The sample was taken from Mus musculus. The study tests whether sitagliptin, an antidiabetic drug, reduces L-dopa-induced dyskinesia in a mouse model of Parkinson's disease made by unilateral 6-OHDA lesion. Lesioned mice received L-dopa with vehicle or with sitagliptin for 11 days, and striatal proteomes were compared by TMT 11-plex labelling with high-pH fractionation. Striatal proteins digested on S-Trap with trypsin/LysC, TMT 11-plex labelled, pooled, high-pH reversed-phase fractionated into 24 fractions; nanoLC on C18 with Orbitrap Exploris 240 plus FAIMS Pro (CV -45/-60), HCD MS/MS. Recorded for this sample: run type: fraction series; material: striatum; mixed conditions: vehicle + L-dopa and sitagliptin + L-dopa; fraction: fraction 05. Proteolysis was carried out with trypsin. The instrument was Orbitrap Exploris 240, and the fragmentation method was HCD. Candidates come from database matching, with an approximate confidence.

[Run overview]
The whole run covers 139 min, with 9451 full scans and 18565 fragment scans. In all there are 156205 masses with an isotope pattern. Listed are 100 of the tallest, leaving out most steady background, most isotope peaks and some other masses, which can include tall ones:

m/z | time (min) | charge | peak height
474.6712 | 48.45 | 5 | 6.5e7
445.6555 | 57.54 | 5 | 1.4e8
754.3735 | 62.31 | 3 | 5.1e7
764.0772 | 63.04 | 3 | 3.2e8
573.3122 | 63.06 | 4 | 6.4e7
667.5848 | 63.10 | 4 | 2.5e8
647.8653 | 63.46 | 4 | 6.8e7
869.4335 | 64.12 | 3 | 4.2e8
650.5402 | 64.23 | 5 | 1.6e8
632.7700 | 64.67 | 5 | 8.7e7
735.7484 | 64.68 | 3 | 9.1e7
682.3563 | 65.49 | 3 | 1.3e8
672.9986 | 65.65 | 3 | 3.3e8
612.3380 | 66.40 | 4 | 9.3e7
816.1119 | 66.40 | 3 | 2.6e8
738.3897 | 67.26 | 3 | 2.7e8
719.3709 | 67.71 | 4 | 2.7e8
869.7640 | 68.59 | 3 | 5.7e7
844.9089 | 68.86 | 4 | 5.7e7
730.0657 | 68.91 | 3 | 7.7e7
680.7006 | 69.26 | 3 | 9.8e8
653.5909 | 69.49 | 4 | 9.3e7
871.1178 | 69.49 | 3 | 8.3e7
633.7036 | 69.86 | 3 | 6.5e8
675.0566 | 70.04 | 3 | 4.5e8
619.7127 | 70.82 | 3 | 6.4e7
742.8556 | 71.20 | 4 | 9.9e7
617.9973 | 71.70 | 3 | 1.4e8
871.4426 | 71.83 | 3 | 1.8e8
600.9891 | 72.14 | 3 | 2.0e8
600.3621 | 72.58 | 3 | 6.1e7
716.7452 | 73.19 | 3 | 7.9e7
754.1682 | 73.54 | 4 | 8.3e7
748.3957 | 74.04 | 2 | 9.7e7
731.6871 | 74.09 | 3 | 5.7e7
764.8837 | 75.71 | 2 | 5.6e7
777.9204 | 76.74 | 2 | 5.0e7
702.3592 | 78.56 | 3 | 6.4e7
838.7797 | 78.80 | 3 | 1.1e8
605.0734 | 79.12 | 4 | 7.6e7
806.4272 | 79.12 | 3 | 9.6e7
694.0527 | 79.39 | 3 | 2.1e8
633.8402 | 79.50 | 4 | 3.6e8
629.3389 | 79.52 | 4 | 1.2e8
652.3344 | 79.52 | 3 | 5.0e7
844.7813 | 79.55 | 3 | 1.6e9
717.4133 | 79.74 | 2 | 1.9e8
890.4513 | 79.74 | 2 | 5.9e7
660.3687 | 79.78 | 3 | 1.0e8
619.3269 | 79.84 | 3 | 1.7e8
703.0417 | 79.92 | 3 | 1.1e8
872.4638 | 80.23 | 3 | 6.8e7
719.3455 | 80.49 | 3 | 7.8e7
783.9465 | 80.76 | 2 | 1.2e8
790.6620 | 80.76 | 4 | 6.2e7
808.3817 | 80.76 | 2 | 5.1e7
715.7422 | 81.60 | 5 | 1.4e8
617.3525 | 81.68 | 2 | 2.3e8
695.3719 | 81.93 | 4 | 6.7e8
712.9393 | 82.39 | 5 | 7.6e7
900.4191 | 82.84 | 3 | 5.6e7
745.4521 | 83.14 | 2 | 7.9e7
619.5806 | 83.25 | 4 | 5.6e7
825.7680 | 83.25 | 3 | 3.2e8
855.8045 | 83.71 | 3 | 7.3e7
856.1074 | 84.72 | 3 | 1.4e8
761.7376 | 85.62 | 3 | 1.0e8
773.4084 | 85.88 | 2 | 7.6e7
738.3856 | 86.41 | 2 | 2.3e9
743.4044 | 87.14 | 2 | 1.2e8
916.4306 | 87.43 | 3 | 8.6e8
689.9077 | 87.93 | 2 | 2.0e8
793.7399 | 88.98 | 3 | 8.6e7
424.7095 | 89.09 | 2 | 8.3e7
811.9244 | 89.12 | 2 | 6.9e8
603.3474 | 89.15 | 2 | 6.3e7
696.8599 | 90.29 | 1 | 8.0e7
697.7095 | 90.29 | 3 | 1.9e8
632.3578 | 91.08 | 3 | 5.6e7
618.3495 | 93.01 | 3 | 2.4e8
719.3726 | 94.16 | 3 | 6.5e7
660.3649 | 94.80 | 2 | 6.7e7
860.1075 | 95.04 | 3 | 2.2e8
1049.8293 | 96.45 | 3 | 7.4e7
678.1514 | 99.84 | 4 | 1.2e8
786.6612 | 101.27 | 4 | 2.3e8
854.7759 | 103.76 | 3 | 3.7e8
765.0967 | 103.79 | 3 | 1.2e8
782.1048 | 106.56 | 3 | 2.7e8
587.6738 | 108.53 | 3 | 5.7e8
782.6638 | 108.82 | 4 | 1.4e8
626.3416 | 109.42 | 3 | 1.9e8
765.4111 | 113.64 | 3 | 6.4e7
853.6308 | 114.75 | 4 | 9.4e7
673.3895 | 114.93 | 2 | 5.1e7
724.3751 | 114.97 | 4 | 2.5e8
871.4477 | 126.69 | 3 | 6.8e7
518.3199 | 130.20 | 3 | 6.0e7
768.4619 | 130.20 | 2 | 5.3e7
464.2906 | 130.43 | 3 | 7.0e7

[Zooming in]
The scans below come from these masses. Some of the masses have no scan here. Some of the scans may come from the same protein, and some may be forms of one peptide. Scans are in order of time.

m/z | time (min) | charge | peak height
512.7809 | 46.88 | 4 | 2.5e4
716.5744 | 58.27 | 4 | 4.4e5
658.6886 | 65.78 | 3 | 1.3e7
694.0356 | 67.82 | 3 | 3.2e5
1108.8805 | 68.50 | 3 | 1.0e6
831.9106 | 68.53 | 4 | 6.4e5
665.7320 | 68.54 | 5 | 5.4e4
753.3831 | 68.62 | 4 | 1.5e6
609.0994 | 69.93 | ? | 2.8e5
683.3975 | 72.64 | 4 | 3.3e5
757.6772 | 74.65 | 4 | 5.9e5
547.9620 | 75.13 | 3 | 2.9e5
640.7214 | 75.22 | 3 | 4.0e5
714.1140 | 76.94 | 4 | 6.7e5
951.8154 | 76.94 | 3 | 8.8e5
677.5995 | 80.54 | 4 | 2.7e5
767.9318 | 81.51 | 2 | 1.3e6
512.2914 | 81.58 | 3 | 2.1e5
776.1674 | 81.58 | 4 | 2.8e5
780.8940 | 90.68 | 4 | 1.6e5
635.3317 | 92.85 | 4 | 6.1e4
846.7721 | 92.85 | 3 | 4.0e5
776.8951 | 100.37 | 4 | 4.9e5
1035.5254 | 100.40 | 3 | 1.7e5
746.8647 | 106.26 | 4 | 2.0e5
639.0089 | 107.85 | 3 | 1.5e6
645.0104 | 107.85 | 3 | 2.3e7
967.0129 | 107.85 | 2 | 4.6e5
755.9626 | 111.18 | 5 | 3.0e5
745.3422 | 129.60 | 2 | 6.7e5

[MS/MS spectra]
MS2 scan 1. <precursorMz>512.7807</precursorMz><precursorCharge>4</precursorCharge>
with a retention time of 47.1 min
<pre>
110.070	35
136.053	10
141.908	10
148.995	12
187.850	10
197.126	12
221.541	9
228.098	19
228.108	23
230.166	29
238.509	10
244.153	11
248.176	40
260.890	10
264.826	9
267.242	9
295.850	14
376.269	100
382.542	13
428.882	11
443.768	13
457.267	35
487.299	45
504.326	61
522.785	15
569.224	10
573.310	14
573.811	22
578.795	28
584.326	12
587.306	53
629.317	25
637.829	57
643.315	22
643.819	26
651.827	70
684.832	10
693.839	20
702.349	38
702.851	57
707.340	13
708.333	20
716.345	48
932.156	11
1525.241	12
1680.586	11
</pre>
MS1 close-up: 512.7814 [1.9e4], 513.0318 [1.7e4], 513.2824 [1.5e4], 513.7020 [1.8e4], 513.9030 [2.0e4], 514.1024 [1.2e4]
Peptide: (tmt)-RRIEEMEEELQK(tmt)
How sure: very strong
Interpreted peaks:
- 230.166: whole tag
- 244.153: y2-NH3++
- 376.269: y1+
- 457.267: b5++
- 487.299: y2-NH3+
- 504.326: y2+
- 522.785: b6++
- 578.795: b7-NH3++
- 587.306: b7++
- 643.315: b8-NH3++
- 643.819: b8-NH3++ isotope
- 651.827: b8++
- 707.340: b9-H2O++
- 716.345: b9++

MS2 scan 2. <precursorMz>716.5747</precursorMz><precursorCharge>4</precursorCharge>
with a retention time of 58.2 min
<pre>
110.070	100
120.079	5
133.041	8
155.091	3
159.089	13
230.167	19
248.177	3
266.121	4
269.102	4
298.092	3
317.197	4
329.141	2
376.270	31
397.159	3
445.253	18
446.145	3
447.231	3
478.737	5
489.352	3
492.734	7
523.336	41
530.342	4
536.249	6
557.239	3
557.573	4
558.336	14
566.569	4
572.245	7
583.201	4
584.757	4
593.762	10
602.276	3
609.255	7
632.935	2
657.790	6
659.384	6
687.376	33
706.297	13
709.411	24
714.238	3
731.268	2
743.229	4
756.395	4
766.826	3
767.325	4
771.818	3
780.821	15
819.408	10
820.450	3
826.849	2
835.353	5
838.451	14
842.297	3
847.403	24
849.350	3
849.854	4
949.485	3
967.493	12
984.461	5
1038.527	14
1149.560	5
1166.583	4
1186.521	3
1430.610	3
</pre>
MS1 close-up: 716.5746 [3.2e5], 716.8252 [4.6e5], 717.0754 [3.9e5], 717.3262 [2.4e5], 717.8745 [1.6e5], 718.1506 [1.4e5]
Peptide: (tmt)-SQLEC(cam)HSDQN(deam)MHQAEEWFK(tmt)
How sure: strong
Interpreted peaks:
- 110.070: immonium H
- 120.079: immonium F
- 133.041: immonium C(cam)
- 159.089: immonium W
- 230.167: whole tag
- 266.121: internal HQ
- 269.102: internal MH
- 298.092: internal C(cam)H
- 317.197: b1+
- 329.141: internal QAE
- 376.270: y1+
- 397.159: internal MHQ
- 445.253: b2+
- 446.145: internal SDQN(deam)
- 492.734: b6++
- 523.336: y2+
- 530.342: a3+
- 536.249: b7++
- 558.336: b3+
- 566.569: b12+++
- 584.757: b8-H2O++
- 593.762: b8++
- 609.255: b13+++
- 632.935: b14+++
- 657.790: b9++
- 659.384: a4+
- 687.376: b4+
- 706.297: b10-H2O++
- 709.411: y3+
- 771.818: b11-H2O++
- 780.821: b11++
- 819.408: a5+
- 820.450: y4-H2O+
- 838.451: y4+
- 847.403: b5+
- 849.350: b12++
- 849.854: b12++ isotope
- 949.485: y5-H2O+
- 967.493: y5+
- 984.461: b6+
- 1038.527: y6+
- 1149.560: y7-NH3+
- 1166.583: y7+
- 1186.521: b8+

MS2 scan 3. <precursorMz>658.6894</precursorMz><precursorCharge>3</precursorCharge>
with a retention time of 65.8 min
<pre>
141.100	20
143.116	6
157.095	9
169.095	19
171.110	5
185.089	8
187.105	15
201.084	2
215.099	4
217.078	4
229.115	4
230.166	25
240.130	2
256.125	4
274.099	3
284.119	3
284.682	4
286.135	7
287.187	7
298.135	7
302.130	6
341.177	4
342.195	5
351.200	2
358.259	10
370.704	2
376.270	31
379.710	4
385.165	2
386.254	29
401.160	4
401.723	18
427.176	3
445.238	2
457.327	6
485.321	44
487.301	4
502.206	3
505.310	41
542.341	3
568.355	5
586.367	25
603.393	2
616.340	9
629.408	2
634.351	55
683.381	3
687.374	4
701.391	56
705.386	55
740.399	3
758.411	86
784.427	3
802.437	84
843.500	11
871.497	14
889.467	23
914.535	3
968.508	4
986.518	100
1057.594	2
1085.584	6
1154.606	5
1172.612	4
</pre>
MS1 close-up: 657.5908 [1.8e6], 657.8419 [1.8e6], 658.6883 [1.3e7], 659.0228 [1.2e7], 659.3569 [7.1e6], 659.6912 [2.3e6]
Peptide: (tmt)-GVVTN(deam)GLDVSPAEEK(tmt)
How sure: very strong
Interpreted peaks:
- 141.100: internal PA-CO
- 143.116: internal GL-CO
- 157.095: internal SP-CO
- 169.095: internal PA
- 171.110: internal GL
- 185.089: internal SP
- 187.105: internal VS
- 201.084: internal AE
- 215.099: internal DV
- 217.078: internal TN(deam)
- 229.115: internal LD
- 230.166: whole tag
- 256.125: internal SPA
- 274.099: internal TN(deam)G
- 284.119: internal DVS-H2O
- 286.135: internal N(deam)GL
- 287.187: b1+
- 298.135: internal PAE
- 302.130: internal DVS
- 358.259: a2+
- 376.270: y1+
- 385.165: internal SPAE
- 386.254: b2+
- 401.160: internal N(deam)GLD
- 401.723: y5++
- 427.176: internal PAEE
- 445.238: y6++
- 457.327: a3+
- 485.321: b3+
- 487.301: y2-H2O+
- 505.310: y2+
- 568.355: b4-H2O+
- 586.367: b4+
- 616.340: y3-H2O+
- 634.351: y3+
- 683.381: b5-H2O+
- 687.374: y4-H2O+
- 701.391: b5+
- 705.386: y4+
- 740.399: b6-H2O+
- 758.411: b6+
- 784.427: y5-H2O+
- 802.437: y5+
- 843.500: a7+
- 871.497: b7+
- 889.467: y6+
- 968.508: b8-H2O+
- 986.518: b8+
- 1057.594: a9+
- 1085.584: b9+
- 1154.606: b10-H2O+
- 1172.612: b10+

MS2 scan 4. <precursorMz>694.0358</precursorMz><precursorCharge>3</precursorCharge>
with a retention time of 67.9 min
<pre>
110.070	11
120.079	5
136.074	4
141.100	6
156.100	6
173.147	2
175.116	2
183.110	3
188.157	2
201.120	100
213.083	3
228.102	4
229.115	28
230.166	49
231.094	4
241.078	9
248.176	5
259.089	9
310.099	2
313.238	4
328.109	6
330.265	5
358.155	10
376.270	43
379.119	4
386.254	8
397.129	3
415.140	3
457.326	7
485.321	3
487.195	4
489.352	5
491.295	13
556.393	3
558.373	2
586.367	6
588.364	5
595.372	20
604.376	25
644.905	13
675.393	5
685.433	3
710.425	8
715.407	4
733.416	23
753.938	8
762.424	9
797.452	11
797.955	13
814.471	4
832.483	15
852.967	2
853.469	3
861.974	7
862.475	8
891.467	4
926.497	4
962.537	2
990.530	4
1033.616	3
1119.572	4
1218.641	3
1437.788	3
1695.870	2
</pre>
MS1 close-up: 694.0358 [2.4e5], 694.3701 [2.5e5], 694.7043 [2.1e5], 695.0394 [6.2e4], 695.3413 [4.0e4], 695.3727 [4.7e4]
Peptide: DIEESSMVK(tmt)VELDK(tmt)
How sure: very strong
Interpreted peaks:
- 201.120: a2+
- 229.115: b2+
- 230.166: whole tag
- 231.094: internal EE-CO
- 241.078: internal EE-H2O
- 259.089: internal EE
- 358.155: b3+
- 376.270: y1+
- 457.326: internal VK(tmt)
- 487.195: b4+
- 491.295: y2+
- 556.393: internal VK(tmt)V
- 586.367: y3-H2O+
- 588.364: internal MVK(tmt)
- 595.372: y6++
- 604.376: y3+
- 644.905: y7++
- 675.393: internal SMVK(tmt)
- 685.433: internal VK(tmt)VE
- 710.425: y8++
- 715.407: y4-H2O+
- 733.416: y4+
- 753.938: y9++
- 797.452: y10++
- 797.955: y10++ isotope
- 814.471: y5-H2O+
- 832.483: y5+
- 852.967: y11-H2O++
- 853.469: y11-NH3++
- 861.974: y11++
- 862.475: y11++ isotope
- 926.497: y12++

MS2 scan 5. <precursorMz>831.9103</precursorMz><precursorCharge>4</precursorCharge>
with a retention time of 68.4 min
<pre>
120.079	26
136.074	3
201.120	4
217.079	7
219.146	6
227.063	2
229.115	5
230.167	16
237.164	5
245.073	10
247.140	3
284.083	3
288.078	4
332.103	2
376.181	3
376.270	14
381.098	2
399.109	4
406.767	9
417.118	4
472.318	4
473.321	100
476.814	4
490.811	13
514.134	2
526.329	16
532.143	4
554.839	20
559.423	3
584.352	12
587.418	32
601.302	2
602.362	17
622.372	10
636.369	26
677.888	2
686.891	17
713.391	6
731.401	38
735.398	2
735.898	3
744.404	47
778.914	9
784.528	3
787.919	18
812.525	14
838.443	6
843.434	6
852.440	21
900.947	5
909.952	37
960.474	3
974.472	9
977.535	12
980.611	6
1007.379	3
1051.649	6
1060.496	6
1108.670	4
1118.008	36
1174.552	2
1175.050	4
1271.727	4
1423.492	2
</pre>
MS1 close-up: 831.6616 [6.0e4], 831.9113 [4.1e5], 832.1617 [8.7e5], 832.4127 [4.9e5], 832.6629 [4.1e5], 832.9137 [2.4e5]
Peptide: (tmt)-K(tmt)PQPAAGYTDSEDEGDDLFVEEPK(tmt)
How sure: very strong
Interpreted peaks:
- 120.079: immonium F
- 136.074: immonium Y
- 201.120: internal DL-CO
- 217.079: internal TD
- 219.146: internal FV-CO
- 227.063: internal ED-H2O
- 229.115: internal DL
- 230.167: whole tag
- 237.164: y2++
- 245.073: internal ED
- 247.140: internal FV
- 288.078: internal GDD
- 332.103: internal DSE
- 376.181: internal DLF
- 376.270: y1+
- 406.767: b3++
- 417.118: internal DEGD
- 473.321: y2+
- 490.811: b5++
- 526.329: b6++
- 554.839: b7++
- 559.423: a1+
- 584.352: y3-H2O+
- 587.418: b1+
- 602.362: y3+
- 636.369: b8++
- 677.888: b9-H2O++
- 686.891: b9++
- 713.391: y4-H2O+
- 731.401: y4+
- 735.398: b10-H2O++
- 735.898: b10-NH3++
- 744.404: b10++
- 778.914: b11-H2O++
- 784.528: a3+
- 787.919: b11++
- 812.525: b3+
- 843.434: b12-H2O++
- 852.440: b12++
- 900.947: b13-H2O++
- 909.952: b13++
- 974.472: b14++
- 977.535: y6+
- 980.611: b5+
- 1051.649: b6+
- 1060.496: b16++
- 1108.670: b7+
- 1118.008: b17++
- 1174.552: b18++
- 1175.050: b18++ isotope
- 1271.727: b8+

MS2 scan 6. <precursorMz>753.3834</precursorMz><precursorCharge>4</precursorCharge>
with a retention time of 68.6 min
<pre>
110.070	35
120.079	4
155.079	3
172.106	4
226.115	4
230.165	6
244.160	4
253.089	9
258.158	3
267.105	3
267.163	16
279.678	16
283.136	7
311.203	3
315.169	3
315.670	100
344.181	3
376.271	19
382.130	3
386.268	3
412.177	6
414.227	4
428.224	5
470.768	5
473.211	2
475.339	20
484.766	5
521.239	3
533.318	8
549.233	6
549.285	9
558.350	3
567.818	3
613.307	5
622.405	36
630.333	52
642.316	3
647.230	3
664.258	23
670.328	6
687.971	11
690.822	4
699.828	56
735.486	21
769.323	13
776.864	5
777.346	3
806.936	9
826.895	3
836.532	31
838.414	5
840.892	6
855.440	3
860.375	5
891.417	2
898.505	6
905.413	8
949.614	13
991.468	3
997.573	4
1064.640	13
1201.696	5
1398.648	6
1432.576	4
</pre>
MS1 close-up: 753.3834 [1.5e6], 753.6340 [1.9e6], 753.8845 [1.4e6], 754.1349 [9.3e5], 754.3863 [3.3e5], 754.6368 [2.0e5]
Peptide: (tmt)-REN(deam)GPALEEGDPGQEHDITLFVK(tmt)
How sure: very strong
Interpreted peaks:
- 110.070: immonium H
- 120.079: immonium F
- 155.079: internal GP
- 226.115: internal GPA
- 230.165: whole tag
- 253.089: internal HD
- 258.158: b2++
- 267.105: internal EH
- 283.136: internal PGQ
- 315.670: b3++
- 344.181: b4++
- 376.271: y1+
- 382.130: internal EHD
- 386.268: b1+
- 412.177: internal PGQE
- 428.224: b6++
- 475.339: y2+
- 484.766: b7++
- 549.233: internal PGQEH
- 549.285: b8++
- 613.307: b3-NH3+
- 622.405: y3+
- 630.333: b3+
- 642.316: b10++
- 664.258: internal PGQEHD
- 670.328: b4-NH3+
- 687.971: b17+++
- 690.822: b11-H2O++
- 699.828: b11++
- 735.486: y4+
- 776.864: b13++
- 806.936: y12++
- 836.532: y5+
- 838.414: b6-NH3+
- 840.892: b14++
- 855.440: b6+
- 905.413: b15++
- 949.614: y6+
- 1064.640: y7+
- 1201.696: y8+
- 1398.648: b11+

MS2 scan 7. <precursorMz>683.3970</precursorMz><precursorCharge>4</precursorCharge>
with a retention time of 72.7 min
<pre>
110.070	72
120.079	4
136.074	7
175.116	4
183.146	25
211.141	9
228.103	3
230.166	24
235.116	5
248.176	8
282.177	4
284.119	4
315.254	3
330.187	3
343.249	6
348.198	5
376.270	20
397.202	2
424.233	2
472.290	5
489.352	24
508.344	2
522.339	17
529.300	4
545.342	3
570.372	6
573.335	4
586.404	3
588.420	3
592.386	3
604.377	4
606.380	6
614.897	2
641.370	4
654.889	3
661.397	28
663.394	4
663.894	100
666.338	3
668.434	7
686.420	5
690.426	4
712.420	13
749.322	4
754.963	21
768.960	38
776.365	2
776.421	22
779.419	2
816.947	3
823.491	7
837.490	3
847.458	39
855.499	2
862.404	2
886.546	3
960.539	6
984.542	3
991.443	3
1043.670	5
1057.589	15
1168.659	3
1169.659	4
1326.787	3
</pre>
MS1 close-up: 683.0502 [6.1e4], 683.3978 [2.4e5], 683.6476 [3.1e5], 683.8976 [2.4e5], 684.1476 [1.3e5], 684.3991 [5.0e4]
Peptide: (tmt)-IETIK(tmt)PADPLHPIAN(deam)GDIK(tmt)
How sure: very strong
Interpreted peaks:
- 110.070: immonium H
- 183.146: internal PL-CO
- 211.141: internal PL
- 230.166: whole tag
- 235.116: internal HP
- 282.177: internal PIA
- 284.119: internal PAD
- 315.254: a1+
- 343.249: b1+
- 348.198: internal PLH
- 376.270: y1+
- 397.202: internal ADPL
- 424.233: y6++
- 472.290: b2+
- 489.352: y2+
- 522.339: b5++
- 529.300: y8++
- 545.342: a3+
- 573.335: b3+
- 604.377: y3+
- 606.380: b7++
- 641.370: internal K(tmt)PAD
- 654.889: b8-H2O++
- 661.397: y4+
- 663.894: b8++
- 686.420: b4+
- 712.420: b9++
- 768.960: b10++
- 776.421: y5+
- 837.490: b11++
- 847.458: y6+
- 960.539: y7+
- 1043.670: b5+
- 1057.589: y8+
- 1326.787: b8+

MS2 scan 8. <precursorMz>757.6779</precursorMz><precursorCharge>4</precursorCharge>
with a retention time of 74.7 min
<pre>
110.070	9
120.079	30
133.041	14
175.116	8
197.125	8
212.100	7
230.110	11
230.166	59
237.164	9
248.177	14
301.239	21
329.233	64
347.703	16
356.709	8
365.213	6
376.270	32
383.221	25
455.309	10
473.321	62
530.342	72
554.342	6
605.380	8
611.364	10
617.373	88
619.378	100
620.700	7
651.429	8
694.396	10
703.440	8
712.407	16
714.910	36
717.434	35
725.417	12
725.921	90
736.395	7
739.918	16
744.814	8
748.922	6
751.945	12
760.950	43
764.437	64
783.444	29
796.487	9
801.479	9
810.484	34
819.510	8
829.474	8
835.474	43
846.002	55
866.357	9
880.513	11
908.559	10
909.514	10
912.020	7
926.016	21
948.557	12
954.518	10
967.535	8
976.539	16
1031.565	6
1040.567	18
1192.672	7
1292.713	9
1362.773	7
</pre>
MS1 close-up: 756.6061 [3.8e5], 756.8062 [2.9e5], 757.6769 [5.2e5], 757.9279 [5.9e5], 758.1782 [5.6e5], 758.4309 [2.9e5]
Peptide: (tmt)-VPGAGTAPK(tmt)PVSVAC(cam)TQLAFSGPK(tmt)
How sure: very strong
Interpreted peaks:
- 120.079: immonium F
- 133.041: immonium C(cam)
- 197.125: internal PV
- 212.100: internal TQ-H2O
- 230.110: internal TQ
- 230.166: whole tag
- 237.164: y2++
- 301.239: a1+
- 329.233: b1+
- 376.270: y1+
- 383.221: internal PVSV
- 455.309: a3+
- 473.321: y2+
- 530.342: y3+
- 554.342: b4+
- 611.364: b5+
- 617.373: y4+
- 619.378: b9++
- 651.429: internal PK(tmt)PV
- 694.396: b6-H2O+
- 712.407: b6+
- 717.434: b11++
- 751.945: b12-H2O++
- 760.950: b12++
- 764.437: y5+
- 783.444: b7+
- 801.479: b13-H2O++
- 810.484: b13++
- 835.474: y6+
- 846.002: b14++
- 926.016: b15++
- 948.557: y7+
- 967.535: b16-H2O++
- 976.539: b16++
- 1031.565: b17-H2O++
- 1040.567: b17++

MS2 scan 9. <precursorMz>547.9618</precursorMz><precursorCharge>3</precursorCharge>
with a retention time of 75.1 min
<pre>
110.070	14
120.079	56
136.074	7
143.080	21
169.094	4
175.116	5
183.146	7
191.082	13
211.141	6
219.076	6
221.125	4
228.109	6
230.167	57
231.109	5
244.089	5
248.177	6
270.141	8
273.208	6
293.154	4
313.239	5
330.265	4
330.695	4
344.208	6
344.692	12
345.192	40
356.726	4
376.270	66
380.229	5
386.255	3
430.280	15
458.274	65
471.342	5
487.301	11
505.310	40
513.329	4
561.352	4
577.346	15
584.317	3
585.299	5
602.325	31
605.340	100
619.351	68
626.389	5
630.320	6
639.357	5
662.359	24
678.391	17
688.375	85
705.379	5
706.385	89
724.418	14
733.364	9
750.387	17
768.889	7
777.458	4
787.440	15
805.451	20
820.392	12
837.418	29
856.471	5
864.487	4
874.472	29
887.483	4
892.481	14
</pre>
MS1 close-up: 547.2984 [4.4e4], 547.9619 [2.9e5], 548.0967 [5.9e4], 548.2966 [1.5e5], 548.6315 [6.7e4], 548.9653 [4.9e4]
Peptide: (tmt)-DIFTVSMNEK(tmt)
How sure: very strong
Interpreted peaks:
- 120.079: immonium F
- 191.082: internal SM-CO
- 219.076: internal SM
- 230.167: whole tag
- 244.089: internal NE
- 345.192: b1+
- 376.270: y1+
- 430.280: a2+
- 458.274: b2+
- 487.301: y2-H2O+
- 505.310: y2+
- 577.346: a3+
- 602.325: y3-NH3+
- 605.340: b3+
- 619.351: y3+
- 678.391: a4+
- 688.375: b4-H2O+
- 706.385: b4+
- 733.364: y4-NH3+
- 750.387: y4+
- 777.458: a5+
- 787.440: b5-H2O+
- 805.451: b5+
- 820.392: y5-NH3+
- 837.418: y5+
- 864.487: a6+
- 874.472: b6-H2O+
- 892.481: b6+

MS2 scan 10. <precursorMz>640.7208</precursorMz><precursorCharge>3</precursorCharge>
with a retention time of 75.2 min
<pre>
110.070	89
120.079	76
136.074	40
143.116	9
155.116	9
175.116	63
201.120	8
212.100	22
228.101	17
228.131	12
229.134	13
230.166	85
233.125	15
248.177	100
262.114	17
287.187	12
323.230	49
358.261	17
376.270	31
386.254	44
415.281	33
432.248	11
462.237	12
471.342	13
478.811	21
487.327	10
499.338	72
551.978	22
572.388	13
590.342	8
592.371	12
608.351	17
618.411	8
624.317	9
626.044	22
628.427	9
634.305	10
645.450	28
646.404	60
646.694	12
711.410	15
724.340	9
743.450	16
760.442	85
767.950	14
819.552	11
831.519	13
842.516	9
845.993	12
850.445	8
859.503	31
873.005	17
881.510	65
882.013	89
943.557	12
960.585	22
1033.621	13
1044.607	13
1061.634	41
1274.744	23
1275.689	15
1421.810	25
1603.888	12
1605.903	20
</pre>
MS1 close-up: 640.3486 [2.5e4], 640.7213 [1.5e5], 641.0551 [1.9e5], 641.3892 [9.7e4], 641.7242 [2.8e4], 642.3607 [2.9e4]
Peptide: (tmt)-GVIFNVTTVDLK(tmt)R
How sure: very strong
Interpreted peaks:
- 120.079: immonium F
- 175.116: y1+
- 201.120: internal VT
- 230.166: whole tag
- 262.114: internal FN
- 287.187: b1+
- 323.230: y3++
- 358.261: a2+
- 386.254: b2+
- 471.342: a3+
- 499.338: b3+
- 618.411: a4+
- 628.427: y3-NH3+
- 645.450: y3+
- 646.404: b4+
- 711.410: y10++
- 743.450: y4-NH3+
- 760.442: b5+
- 767.950: y11++
- 842.516: y5-NH3+
- 943.557: y6-NH3+
- 960.585: y6+
- 1044.607: y7-NH3+
- 1061.634: y7+
- 1274.744: y9+
- 1275.689: b10+
- 1421.810: y10+

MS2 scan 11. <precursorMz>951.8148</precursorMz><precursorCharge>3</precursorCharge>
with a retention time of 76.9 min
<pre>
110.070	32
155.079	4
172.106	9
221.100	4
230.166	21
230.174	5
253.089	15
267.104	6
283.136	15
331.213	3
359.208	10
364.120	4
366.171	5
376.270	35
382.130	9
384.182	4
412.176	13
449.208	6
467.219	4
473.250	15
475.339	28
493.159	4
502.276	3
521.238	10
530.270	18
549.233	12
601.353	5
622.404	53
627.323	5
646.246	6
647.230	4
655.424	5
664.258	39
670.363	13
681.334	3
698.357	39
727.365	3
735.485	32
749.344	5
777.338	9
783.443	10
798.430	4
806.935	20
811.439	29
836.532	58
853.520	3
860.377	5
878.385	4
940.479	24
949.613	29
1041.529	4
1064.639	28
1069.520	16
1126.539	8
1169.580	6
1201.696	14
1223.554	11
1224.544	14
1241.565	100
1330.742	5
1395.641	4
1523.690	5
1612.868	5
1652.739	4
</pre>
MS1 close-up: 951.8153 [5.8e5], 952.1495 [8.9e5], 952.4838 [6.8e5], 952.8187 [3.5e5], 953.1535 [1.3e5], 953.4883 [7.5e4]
Against scan 6, this peptide measures about 157.08 Da lighter. The peaks in common include that scan's y2+, y3+, y4+, y5+, y6+, y7+, y8+ and y12++. Shifted by that mass: scan 6's b3+ to 473.250 (b2+ here), b6+ to 698.357 (b5+ here), b11+ to 1241.565 (b10+ here).
Peptide: (tmt)-ENGPALEEGDPGQEHDITLFVK(tmt)
How sure: very strong
Interpreted peaks:
- 110.070: immonium H
- 155.079: internal GP
- 230.166: whole tag
- 253.089: internal HD
- 267.104: internal EH
- 283.136: internal PGQ
- 331.213: a1+
- 359.208: b1+
- 364.120: internal EHD-H2O
- 366.171: internal HDI
- 376.270: y1+
- 382.130: internal EHD
- 412.176: internal PGQE
- 467.219: internal HDIT
- 473.250: b2+
- 475.339: y2+
- 502.276: a3+
- 530.270: b3+
- 549.233: internal PGQEH
- 601.353: y8++
- 622.404: y3+
- 627.323: b4+
- 664.258: internal PGQEHD
- 670.363: a5+
- 681.334: b5-NH3+
- 698.357: b5+
- 735.485: y4+
- 783.443: a6+
- 798.430: y12-NH3++
- 806.935: y12++
- 811.439: b6+
- 836.532: y5+
- 940.479: b7+
- 949.613: y6+
- 1041.529: a8+
- 1064.639: y7+
- 1069.520: b8+
- 1126.539: b9+
- 1201.696: y8+
- 1223.554: b10-H2O+
- 1224.544: b10-NH3+
- 1241.565: b10+
- 1330.742: y9+
- 1395.641: b12+
- 1523.690: b13+
- 1612.868: y12+
- 1652.739: b14+

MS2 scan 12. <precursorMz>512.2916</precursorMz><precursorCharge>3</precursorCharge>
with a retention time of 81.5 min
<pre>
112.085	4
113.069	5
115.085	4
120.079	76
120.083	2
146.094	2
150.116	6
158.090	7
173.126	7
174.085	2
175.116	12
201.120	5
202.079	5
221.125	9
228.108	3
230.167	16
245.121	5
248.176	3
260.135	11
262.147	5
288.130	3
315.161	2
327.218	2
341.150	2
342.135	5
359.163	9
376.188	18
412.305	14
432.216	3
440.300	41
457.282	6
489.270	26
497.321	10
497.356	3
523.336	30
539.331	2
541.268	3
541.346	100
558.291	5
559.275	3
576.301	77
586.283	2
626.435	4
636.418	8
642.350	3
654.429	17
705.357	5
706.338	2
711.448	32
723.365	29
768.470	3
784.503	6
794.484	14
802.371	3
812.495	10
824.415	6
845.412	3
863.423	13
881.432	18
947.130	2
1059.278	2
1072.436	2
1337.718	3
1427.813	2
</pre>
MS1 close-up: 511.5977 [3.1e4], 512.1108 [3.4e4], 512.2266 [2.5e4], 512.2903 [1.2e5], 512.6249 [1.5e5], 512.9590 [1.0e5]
Peptide: (tmt)-PLTIGTFSLNSR
How sure: very strong
Interpreted peaks:
- 112.085: immonium R-NH3
- 120.079: immonium F
- 158.090: y1-NH3+
- 173.126: internal SL-CO
- 174.085: internal NS-CO
- 175.116: y1+
- 201.120: internal SL
- 202.079: internal NS
- 230.167: whole tag
- 245.121: y2-NH3+
- 262.147: y2+
- 315.161: internal SLN
- 327.218: b1+
- 359.163: y3-NH3+
- 376.188: y3+
- 412.305: a2+
- 432.216: y8-H2O++
- 440.300: b2+
- 489.270: y4+
- 523.336: b3-H2O+
- 541.346: b3+
- 558.291: y5-H2O+
- 559.275: y5-NH3+
- 576.301: y5+
- 626.435: a4+
- 636.418: b4-H2O+
- 654.429: b4+
- 705.357: y6-H2O+
- 706.338: y6-NH3+
- 711.448: b5+
- 723.365: y6+
- 784.503: a6+
- 794.484: b6-H2O+
- 812.495: b6+
- 824.415: y7+
- 863.423: y8-H2O+
- 881.432: y8+

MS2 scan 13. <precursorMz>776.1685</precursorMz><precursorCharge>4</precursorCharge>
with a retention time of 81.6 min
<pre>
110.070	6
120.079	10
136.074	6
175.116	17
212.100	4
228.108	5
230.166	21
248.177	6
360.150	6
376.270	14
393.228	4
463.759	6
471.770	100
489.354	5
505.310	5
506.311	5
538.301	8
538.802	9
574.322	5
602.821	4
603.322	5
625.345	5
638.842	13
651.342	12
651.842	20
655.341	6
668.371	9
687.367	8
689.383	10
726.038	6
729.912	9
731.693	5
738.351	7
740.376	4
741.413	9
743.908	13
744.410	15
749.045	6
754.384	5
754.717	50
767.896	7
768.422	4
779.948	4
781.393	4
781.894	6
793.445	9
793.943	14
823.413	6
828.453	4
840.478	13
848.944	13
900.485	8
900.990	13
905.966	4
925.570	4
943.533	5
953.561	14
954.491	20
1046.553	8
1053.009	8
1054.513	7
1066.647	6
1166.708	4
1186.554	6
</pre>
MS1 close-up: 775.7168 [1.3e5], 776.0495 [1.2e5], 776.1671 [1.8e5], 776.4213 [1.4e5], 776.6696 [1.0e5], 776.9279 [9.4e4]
Peptide: (tmt)-C(cam)EIK(tmt)GTEPIVVDPFDPRGSGSLLR picked at isotope +1
How sure: strong
Interpreted peaks:
- 120.079: immonium F
- 175.116: y1+
- 230.166: whole tag
- 360.150: internal DPF
- 471.770: y9++
- 574.322: b6++
- 602.821: y11++
- 603.322: y11++ isotope
- 638.842: b7++
- 651.342: y12++
- 651.842: y12++ isotope
- 687.367: b8++
- 689.383: y7+
- 743.908: b9++
- 744.410: b9++ isotope
- 793.445: b10++
- 793.943: b10++ isotope
- 828.453: y8-NH3+
- 900.485: b12++
- 900.990: b12++ isotope

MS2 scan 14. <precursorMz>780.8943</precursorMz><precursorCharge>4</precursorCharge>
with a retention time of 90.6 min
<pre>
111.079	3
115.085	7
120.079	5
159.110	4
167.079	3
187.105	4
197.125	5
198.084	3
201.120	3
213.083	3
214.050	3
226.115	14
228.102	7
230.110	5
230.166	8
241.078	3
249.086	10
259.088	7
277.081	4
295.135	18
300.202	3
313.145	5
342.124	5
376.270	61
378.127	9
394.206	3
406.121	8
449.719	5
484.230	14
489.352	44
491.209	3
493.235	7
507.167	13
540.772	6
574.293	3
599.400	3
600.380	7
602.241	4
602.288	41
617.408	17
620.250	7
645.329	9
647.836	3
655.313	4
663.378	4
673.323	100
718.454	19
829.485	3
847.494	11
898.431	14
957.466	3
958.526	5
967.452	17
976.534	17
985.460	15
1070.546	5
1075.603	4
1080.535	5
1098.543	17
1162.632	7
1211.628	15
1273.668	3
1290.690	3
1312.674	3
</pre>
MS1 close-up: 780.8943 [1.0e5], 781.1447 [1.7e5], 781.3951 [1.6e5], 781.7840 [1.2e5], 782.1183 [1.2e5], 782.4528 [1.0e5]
Peptide: (tmt)-GEGEAPQSLLTM(ox)EEIQSVEETQIK(tmt)
How sure: very strong
Interpreted peaks:
- 159.110: internal SV-CO
- 187.105: internal SV
- 201.120: internal SL
- 226.115: internal PQ
- 230.110: internal TQ
- 230.166: whole tag
- 241.078: internal EE-H2O
- 249.086: internal TM(ox)
- 259.088: internal EE
- 277.081: internal M(ox)E
- 295.135: internal PQS-H2O
- 313.145: internal PQS
- 376.270: y1+
- 378.127: internal TM(ox)E
- 406.121: internal M(ox)EE
- 489.352: y2+
- 491.209: internal LTM(ox)E
- 507.167: internal TM(ox)EE
- 574.293: a4+
- 599.400: y3-H2O+
- 600.380: y3-NH3+
- 602.288: b4+
- 617.408: y3+
- 645.329: a5+
- 655.313: b5-H2O+
- 673.323: b5+
- 718.454: y4+
- 829.485: y5-H2O+
- 847.494: y5+
- 898.431: b7+
- 957.466: a8+
- 958.526: y6-H2O+
- 967.452: b8-H2O+
- 976.534: y6+
- 985.460: b8+
- 1070.546: a9+
- 1075.603: y7+
- 1080.535: b9-H2O+
- 1098.543: b9+
- 1162.632: y8+
- 1211.628: b10+
- 1273.668: y9-NH3+
- 1290.690: y9+
- 1312.674: b11+

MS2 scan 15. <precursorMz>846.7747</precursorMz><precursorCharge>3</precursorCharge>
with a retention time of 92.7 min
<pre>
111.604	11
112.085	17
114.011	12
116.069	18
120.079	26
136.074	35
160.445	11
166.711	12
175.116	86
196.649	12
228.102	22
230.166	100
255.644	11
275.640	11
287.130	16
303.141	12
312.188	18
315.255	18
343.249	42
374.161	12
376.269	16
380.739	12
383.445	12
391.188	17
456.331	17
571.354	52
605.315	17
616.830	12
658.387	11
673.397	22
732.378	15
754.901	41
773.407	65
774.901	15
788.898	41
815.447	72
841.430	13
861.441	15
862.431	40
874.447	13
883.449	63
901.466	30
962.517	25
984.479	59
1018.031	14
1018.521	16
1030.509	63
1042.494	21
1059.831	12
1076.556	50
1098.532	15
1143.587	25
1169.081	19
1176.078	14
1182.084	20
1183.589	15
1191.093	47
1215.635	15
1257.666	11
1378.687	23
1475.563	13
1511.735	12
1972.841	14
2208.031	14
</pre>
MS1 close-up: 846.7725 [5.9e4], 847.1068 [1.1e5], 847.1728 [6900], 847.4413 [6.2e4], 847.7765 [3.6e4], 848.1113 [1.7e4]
Peptide: (tmt)-LLDSDQELYRNFPLTISER
How sure: very strong
Interpreted peaks:
- 112.085: immonium R-NH3
- 120.079: immonium F
- 136.074: immonium Y
- 175.116: y1+
- 230.166: whole tag
- 287.130: y2-NH3+
- 312.188: internal PLT
- 315.255: a1+
- 343.249: b1+
- 374.161: y3-NH3+
- 391.188: y3+
- 456.331: b2+
- 571.354: b3+
- 605.315: y5+
- 616.830: y10++
- 658.387: b4+
- 754.901: y12++
- 773.407: b5+
- 788.898: b11++
- 815.447: y7+
- 862.431: b12++
- 874.447: y14-H2O++
- 883.449: y14++
- 901.466: b6+
- 962.517: y8+
- 984.479: y16++
- 1030.509: b7+
- 1076.556: y9+
- 1098.532: y18++
- 1143.587: b8+
- 1215.635: y10-NH3+
- 1378.687: y11-NH3+

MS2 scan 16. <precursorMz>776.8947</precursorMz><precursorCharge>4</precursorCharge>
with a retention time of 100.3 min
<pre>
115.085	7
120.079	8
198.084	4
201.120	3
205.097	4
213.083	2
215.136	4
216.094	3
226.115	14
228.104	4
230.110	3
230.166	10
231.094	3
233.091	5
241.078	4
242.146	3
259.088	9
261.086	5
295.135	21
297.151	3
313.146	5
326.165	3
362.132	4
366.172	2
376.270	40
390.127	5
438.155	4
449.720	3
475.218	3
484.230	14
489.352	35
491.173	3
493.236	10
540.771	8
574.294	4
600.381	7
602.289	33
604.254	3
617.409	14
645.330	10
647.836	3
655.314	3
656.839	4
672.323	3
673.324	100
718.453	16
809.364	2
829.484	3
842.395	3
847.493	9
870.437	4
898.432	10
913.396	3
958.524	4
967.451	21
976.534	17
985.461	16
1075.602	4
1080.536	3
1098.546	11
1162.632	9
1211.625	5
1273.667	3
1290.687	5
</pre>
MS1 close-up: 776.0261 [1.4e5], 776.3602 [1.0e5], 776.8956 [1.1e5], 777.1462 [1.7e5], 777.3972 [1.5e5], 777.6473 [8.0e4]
Compared with scan 14, the neutral mass is about 16.00 Da lighter. The peaks in common include that scan's y2+, y3+, y4+, y5+, y6+, y7+, y8+ and y9+.
Peptide: (tmt)-GEGEAPQSLLTMEEIQSVEETQIK(tmt)
How sure: very strong
Interpreted peaks:
- 198.084: internal QS-H2O
- 201.120: internal SL
- 205.097: internal TM-CO
- 213.083: internal ET-H2O
- 215.136: internal LT
- 216.094: internal QS
- 226.115: internal PQ
- 230.110: internal TQ
- 230.166: whole tag
- 231.094: internal ET
- 233.091: internal TM
- 241.078: internal EE-H2O
- 242.146: internal IQ
- 259.088: internal EE
- 261.086: internal ME
- 295.135: internal PQS-H2O
- 297.151: internal APQ
- 313.146: internal PQS
- 362.132: internal TME
- 376.270: y1+
- 390.127: internal MEE
- 489.352: y2+
- 491.173: internal TMEE
- 574.294: a4+
- 600.381: y3-NH3+
- 602.289: b4+
- 617.409: y3+
- 645.330: a5+
- 655.314: b5-H2O+
- 673.324: b5+
- 718.453: y4+
- 829.484: y5-H2O+
- 847.493: y5+
- 870.437: a7+
- 898.432: b7+
- 958.524: y6-H2O+
- 967.451: b8-H2O+
- 976.534: y6+
- 985.461: b8+
- 1075.602: y7+
- 1080.536: b9-H2O+
- 1098.546: b9+
- 1162.632: y8+
- 1211.625: b10+
- 1273.667: y9-NH3+
- 1290.687: y9+

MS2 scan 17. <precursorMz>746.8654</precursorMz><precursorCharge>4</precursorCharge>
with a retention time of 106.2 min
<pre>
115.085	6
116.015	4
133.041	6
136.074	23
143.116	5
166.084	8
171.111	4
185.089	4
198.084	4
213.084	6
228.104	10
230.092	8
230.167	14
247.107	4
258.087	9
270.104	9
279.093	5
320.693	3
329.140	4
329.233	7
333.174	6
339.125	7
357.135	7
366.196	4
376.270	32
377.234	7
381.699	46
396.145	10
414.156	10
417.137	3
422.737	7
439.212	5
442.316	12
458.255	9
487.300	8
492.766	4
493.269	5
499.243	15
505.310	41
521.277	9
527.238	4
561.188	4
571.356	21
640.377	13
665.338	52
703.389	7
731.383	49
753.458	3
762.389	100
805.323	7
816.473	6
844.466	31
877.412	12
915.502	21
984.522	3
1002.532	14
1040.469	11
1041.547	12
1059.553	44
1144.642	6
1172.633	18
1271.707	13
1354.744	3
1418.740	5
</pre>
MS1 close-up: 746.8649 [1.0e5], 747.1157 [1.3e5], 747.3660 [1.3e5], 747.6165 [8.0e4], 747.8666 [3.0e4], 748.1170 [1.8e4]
Peptide: (tmt)-VLEC(cam)LASGIVM(ox)PDGSGIYDPC(cam)EK(tmt)
How sure: very strong
Interpreted peaks:
- 133.041: immonium C(cam)
- 136.074: immonium Y
- 143.116: internal GI-CO
- 171.111: internal GI
- 185.089: internal PD-CO
- 213.084: internal PD
- 230.092: internal PC(cam)-CO
- 230.167: whole tag
- 247.107: internal VM(ox)
- 258.087: internal PC(cam)
- 270.104: internal PDG
- 279.093: internal YD
- 329.233: b1+
- 333.174: y3++
- 357.135: internal PDGS
- 376.270: y1+
- 381.699: y4++
- 414.156: internal PDGSG
- 417.137: internal M(ox)PDG
- 439.212: y5++
- 442.316: b2+
- 487.300: y2-H2O+
- 505.310: y2+
- 527.238: internal PDGSGI
- 571.356: b3+
- 665.338: y3+
- 703.389: a4+
- 731.383: b4+
- 762.389: y4+
- 816.473: a5+
- 844.466: b5+
- 877.412: y5+
- 915.502: b6+
- 984.522: b7-H2O+
- 1002.532: b7+
- 1040.469: y6+
- 1041.547: b8-H2O+
- 1059.553: b8+
- 1144.642: a9+
- 1172.633: b9+
- 1271.707: b10+
- 1354.744: b11-CH4SO+
- 1418.740: b11+

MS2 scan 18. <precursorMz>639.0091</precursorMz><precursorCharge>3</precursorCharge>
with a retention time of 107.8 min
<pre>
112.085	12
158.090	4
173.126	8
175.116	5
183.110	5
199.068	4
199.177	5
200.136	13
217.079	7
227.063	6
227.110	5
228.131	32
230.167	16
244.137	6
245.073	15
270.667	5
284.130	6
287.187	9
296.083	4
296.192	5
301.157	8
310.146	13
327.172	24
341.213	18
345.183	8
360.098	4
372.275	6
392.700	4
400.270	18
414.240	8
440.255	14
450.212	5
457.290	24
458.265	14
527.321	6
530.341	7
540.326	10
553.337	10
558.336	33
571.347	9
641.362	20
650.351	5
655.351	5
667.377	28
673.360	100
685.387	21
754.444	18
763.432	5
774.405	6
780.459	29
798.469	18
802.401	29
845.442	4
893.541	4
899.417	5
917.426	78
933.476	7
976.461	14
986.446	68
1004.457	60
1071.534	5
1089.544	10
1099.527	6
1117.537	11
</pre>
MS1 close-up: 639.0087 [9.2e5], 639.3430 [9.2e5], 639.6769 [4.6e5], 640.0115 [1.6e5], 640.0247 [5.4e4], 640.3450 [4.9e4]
Peptide: (tmt)-GLGTDEDSILNLLTS(-h2o)R
How sure: strong
Interpreted peaks:
- 112.085: immonium R-NH3
- 158.090: y1-NH3+
- 175.116: y1+
- 199.068: internal TD-H2O
- 200.136: internal LN-CO
- 217.079: internal TD
- 227.063: internal DE-H2O
- 227.110: y2-NH3+
- 228.131: internal LN
- 230.167: whole tag
- 244.137: y2+
- 245.073: internal DE
- 287.187: b1+
- 327.172: y3-H2O+
- 341.213: internal ILN
- 345.183: y3+
- 360.098: internal DED
- 372.275: a2+
- 400.270: b2+
- 440.255: y4-H2O+
- 457.290: b3+
- 458.265: y4+
- 530.341: a4+
- 540.326: b4-H2O+
- 553.337: y5-H2O+
- 558.336: b4+
- 571.347: y5+
- 655.351: b5-H2O+
- 667.377: y6-H2O+
- 673.360: b5+
- 685.387: y6+
- 774.405: a6+
- 780.459: y7-H2O+
- 798.469: y7+
- 802.401: b6+
- 893.541: y8-H2O+
- 899.417: b7-H2O+
- 917.426: b7+
- 976.461: a8+
- 986.446: b8-H2O+
- 1004.457: b8+
- 1089.544: a9+
- 1099.527: b9-H2O+
- 1117.537: b9+

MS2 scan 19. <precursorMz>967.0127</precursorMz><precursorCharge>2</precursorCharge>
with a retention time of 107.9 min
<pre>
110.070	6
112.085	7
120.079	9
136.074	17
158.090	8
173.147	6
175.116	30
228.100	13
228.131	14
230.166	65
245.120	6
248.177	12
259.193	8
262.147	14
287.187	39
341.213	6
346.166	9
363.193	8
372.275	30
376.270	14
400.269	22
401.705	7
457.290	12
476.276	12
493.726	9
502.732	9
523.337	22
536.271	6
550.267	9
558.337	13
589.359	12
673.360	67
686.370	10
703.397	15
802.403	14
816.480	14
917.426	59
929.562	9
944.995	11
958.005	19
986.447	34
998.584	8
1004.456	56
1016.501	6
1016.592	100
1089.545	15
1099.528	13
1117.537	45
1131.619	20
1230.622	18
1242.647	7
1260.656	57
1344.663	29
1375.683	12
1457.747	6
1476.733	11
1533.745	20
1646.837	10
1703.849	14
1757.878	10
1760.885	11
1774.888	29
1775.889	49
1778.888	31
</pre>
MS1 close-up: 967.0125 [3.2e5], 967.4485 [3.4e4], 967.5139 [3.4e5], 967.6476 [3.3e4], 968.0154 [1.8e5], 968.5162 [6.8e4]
Relative to scan 18, the neutral mass is about 18.01 Da heavier. The peaks in common include scan 18's b3+, b4+, b5+, b6+, b7+, b8+, b9+ and y1+. Shifted by that mass: that scan's y2+ to 262.147, y3+ to 363.193, y4+ to 476.276, y5+ to 589.359, y6+ to 703.397.
Peptide: (tmt)-GLGTDEDSILNLLTSR
How sure: very strong
Interpreted peaks:
- 112.085: immonium R-NH3
- 158.090: y1-NH3+
- 175.116: y1+
- 228.131: internal LN
- 230.166: whole tag
- 245.120: y2-NH3+
- 259.193: a1+
- 262.147: y2+
- 287.187: b1+
- 341.213: internal ILN
- 346.166: y3-NH3+
- 363.193: y3+
- 372.275: a2+
- 400.269: b2+
- 457.290: b3+
- 476.276: y4+
- 558.337: b4+
- 589.359: y5+
- 673.360: b5+
- 686.370: y6-NH3+
- 703.397: y6+
- 802.403: b6+
- 816.480: y7+
- 917.426: b7+
- 929.562: y8+
- 958.005: p-H2O++
- 986.447: b8-H2O+
- 998.584: y9-H2O+
- 1004.456: b8+
- 1016.592: y9+
- 1089.545: a9+
- 1099.528: b9-H2O+
- 1117.537: b9+
- 1131.619: y10+
- 1230.622: b10+
- 1242.647: y11-H2O+
- 1260.656: y11+
- 1344.663: b11+
- 1375.683: y12+
- 1457.747: b12+
- 1476.733: y13+
- 1533.745: y14+
- 1646.837: y15+

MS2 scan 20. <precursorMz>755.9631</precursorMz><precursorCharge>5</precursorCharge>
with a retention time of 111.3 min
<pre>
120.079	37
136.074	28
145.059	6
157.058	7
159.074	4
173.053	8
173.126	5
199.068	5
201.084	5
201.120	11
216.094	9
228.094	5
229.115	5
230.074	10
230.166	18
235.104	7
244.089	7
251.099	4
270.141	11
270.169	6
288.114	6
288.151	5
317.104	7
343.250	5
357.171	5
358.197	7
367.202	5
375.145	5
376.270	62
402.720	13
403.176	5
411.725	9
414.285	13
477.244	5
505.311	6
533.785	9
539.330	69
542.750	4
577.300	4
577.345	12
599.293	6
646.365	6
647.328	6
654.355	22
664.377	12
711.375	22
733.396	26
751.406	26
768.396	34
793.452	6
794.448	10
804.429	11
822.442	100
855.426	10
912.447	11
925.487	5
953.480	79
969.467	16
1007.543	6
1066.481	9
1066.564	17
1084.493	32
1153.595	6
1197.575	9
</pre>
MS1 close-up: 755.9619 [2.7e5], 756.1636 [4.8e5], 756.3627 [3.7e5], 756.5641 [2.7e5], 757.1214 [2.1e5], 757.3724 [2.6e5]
Peptide: (tmt)-LAYSSAMLSSAESSLDFSQSSSLLN(deam)GGSGGDYK(tmt)
How sure: strong
Interpreted peaks:
- 120.079: immonium F
- 136.074: immonium Y
- 145.059: internal GS
- 159.074: internal SA
- 173.053: internal N(deam)G
- 173.126: internal LS-CO
- 201.084: internal AE
- 201.120: internal LS
- 216.094: internal SQ
- 229.115: internal LD
- 230.074: internal N(deam)GG
- 230.166: whole tag
- 235.104: internal AY
- 251.099: internal YS
- 270.141: internal LSS-H2O
- 270.169: y2++
- 288.114: internal SAE
- 288.151: internal LSS
- 317.104: internal N(deam)GGS
- 343.250: b1+
- 375.145: internal SSAE
- 376.270: y1+
- 403.176: internal SSLD
- 414.285: b2+
- 539.330: y2+
- 542.750: y9++
- 577.345: b3+
- 599.293: y10++
- 646.365: b4-H2O+
- 654.355: y3+
- 664.377: b4+
- 711.375: y4+
- 733.396: b5-H2O+
- 751.406: b5+
- 768.396: y5+
- 794.448: a6+
- 804.429: b6-H2O+
- 822.442: b6+
- 855.426: y6+
- 912.447: y7+
- 925.487: a7+
- 953.480: b7+
- 969.467: y8+
- 1066.481: y9-H2O+
- 1066.564: b8+
- 1084.493: y9+
- 1153.595: b9+
- 1197.575: y10+

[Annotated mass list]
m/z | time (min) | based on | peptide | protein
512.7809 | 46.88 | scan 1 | (tmt)-RRIEEMEEELQK(tmt) | Mia3
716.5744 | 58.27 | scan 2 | (tmt)-SQLEC(cam)HSDQN(deam)MHQAEEWFK(tmt) | Nefm
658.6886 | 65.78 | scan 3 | (tmt)-GVVTN(deam)GLDVSPAEEK(tmt) | Nefm
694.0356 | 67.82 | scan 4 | DIEESSMVK(tmt)VELDK(tmt) | Nefm
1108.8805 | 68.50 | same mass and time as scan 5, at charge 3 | (tmt)-K(tmt)PQPAAGYTDSEDEGDDLFVEEPK(tmt) | Mia3
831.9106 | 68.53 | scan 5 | (tmt)-K(tmt)PQPAAGYTDSEDEGDDLFVEEPK(tmt) | Mia3
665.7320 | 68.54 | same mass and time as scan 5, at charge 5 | (tmt)-K(tmt)PQPAAGYTDSEDEGDDLFVEEPK(tmt) | Mia3
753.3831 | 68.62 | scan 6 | (tmt)-REN(deam)GPALEEGDPGQEHDITLFVK(tmt) | Clic6
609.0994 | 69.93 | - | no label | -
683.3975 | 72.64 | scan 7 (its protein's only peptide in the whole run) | (tmt)-IETIK(tmt)PADPLHPIAN(deam)GDIK(tmt) | Suco (rests on one peptide)
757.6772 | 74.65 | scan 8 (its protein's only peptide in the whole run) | (tmt)-VPGAGTAPK(tmt)PVSVAC(cam)TQLAFSGPK(tmt) | Caskin2 (rests on one peptide)
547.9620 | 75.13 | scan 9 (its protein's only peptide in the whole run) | (tmt)-DIFTVSMNEK(tmt) | Sult4a1 (rests on one peptide)
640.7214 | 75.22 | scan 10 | (tmt)-GVIFNVTTVDLK(tmt)R | Clic6
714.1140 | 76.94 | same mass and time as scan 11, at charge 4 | (tmt)-ENGPALEEGDPGQEHDITLFVK(tmt) | Clic6
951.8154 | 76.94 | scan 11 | (tmt)-ENGPALEEGDPGQEHDITLFVK(tmt) | Clic6
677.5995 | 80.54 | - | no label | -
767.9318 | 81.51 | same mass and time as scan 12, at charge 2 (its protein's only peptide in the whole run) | (tmt)-PLTIGTFSLNSR | Cpne5 (rests on one peptide)
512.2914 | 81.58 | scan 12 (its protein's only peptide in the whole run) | (tmt)-PLTIGTFSLNSR | Cpne5 (rests on one peptide)
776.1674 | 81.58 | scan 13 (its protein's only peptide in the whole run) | (tmt)-C(cam)EIK(tmt)GTEPIVVDPFDPRGSGSLLR picked at isotope +1 | Cbl (rests on one peptide)
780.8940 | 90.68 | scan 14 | (tmt)-GEGEAPQSLLTM(ox)EEIQSVEETQIK(tmt) | Grk2
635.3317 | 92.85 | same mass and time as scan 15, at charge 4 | (tmt)-LLDSDQELYRNFPLTISER | Grk2
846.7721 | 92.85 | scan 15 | (tmt)-LLDSDQELYRNFPLTISER | Grk2
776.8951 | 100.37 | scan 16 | (tmt)-GEGEAPQSLLTMEEIQSVEETQIK(tmt) | Grk2
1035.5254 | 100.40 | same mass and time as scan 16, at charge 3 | (tmt)-GEGEAPQSLLTMEEIQSVEETQIK(tmt) | Grk2
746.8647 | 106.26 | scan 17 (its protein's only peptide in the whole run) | (tmt)-VLEC(cam)LASGIVM(ox)PDGSGIYDPC(cam)EK(tmt) | Ilf3 (rests on one peptide)
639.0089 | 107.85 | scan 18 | (tmt)-GLGTDEDSILNLLTS(-h2o)R | Anxa5
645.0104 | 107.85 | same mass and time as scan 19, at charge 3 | (tmt)-GLGTDEDSILNLLTSR | Anxa5
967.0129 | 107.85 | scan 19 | (tmt)-GLGTDEDSILNLLTSR | Anxa5
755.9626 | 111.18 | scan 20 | (tmt)-LAYSSAMLSSAESSLDFSQSSSLLN(deam)GGSGGDYK(tmt) | Nefm
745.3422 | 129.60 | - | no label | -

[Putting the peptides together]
- Scans 1 and 5: 2 peptides of Transport and Golgi organization protein 1 homolog (Mia3, Q8BI84). These scans cover residues 411-434 and 1598-1609 of its 1930 residues.
- Scans 2, 3, 4 and 20: 4 peptides of Neurofilament medium polypeptide (Nefm, P08553). These scans cover residues 61-93, 207-220, 273-291 and 760-774 of its 848 residues.
- Scans 6, 10 and 11: 3 peptides of Chloride intracellular channel protein 6 (Clic6, Q8BHB9). These scans cover residues 346-368 and 393-405 of its 596 residues.
- Scans 14, 15 and 16: 2 peptides of Beta-adrenergic receptor kinase 1 (Grk2, Q99MK8). These scans cover residues 498-516 and 592-615 of its 689 residues.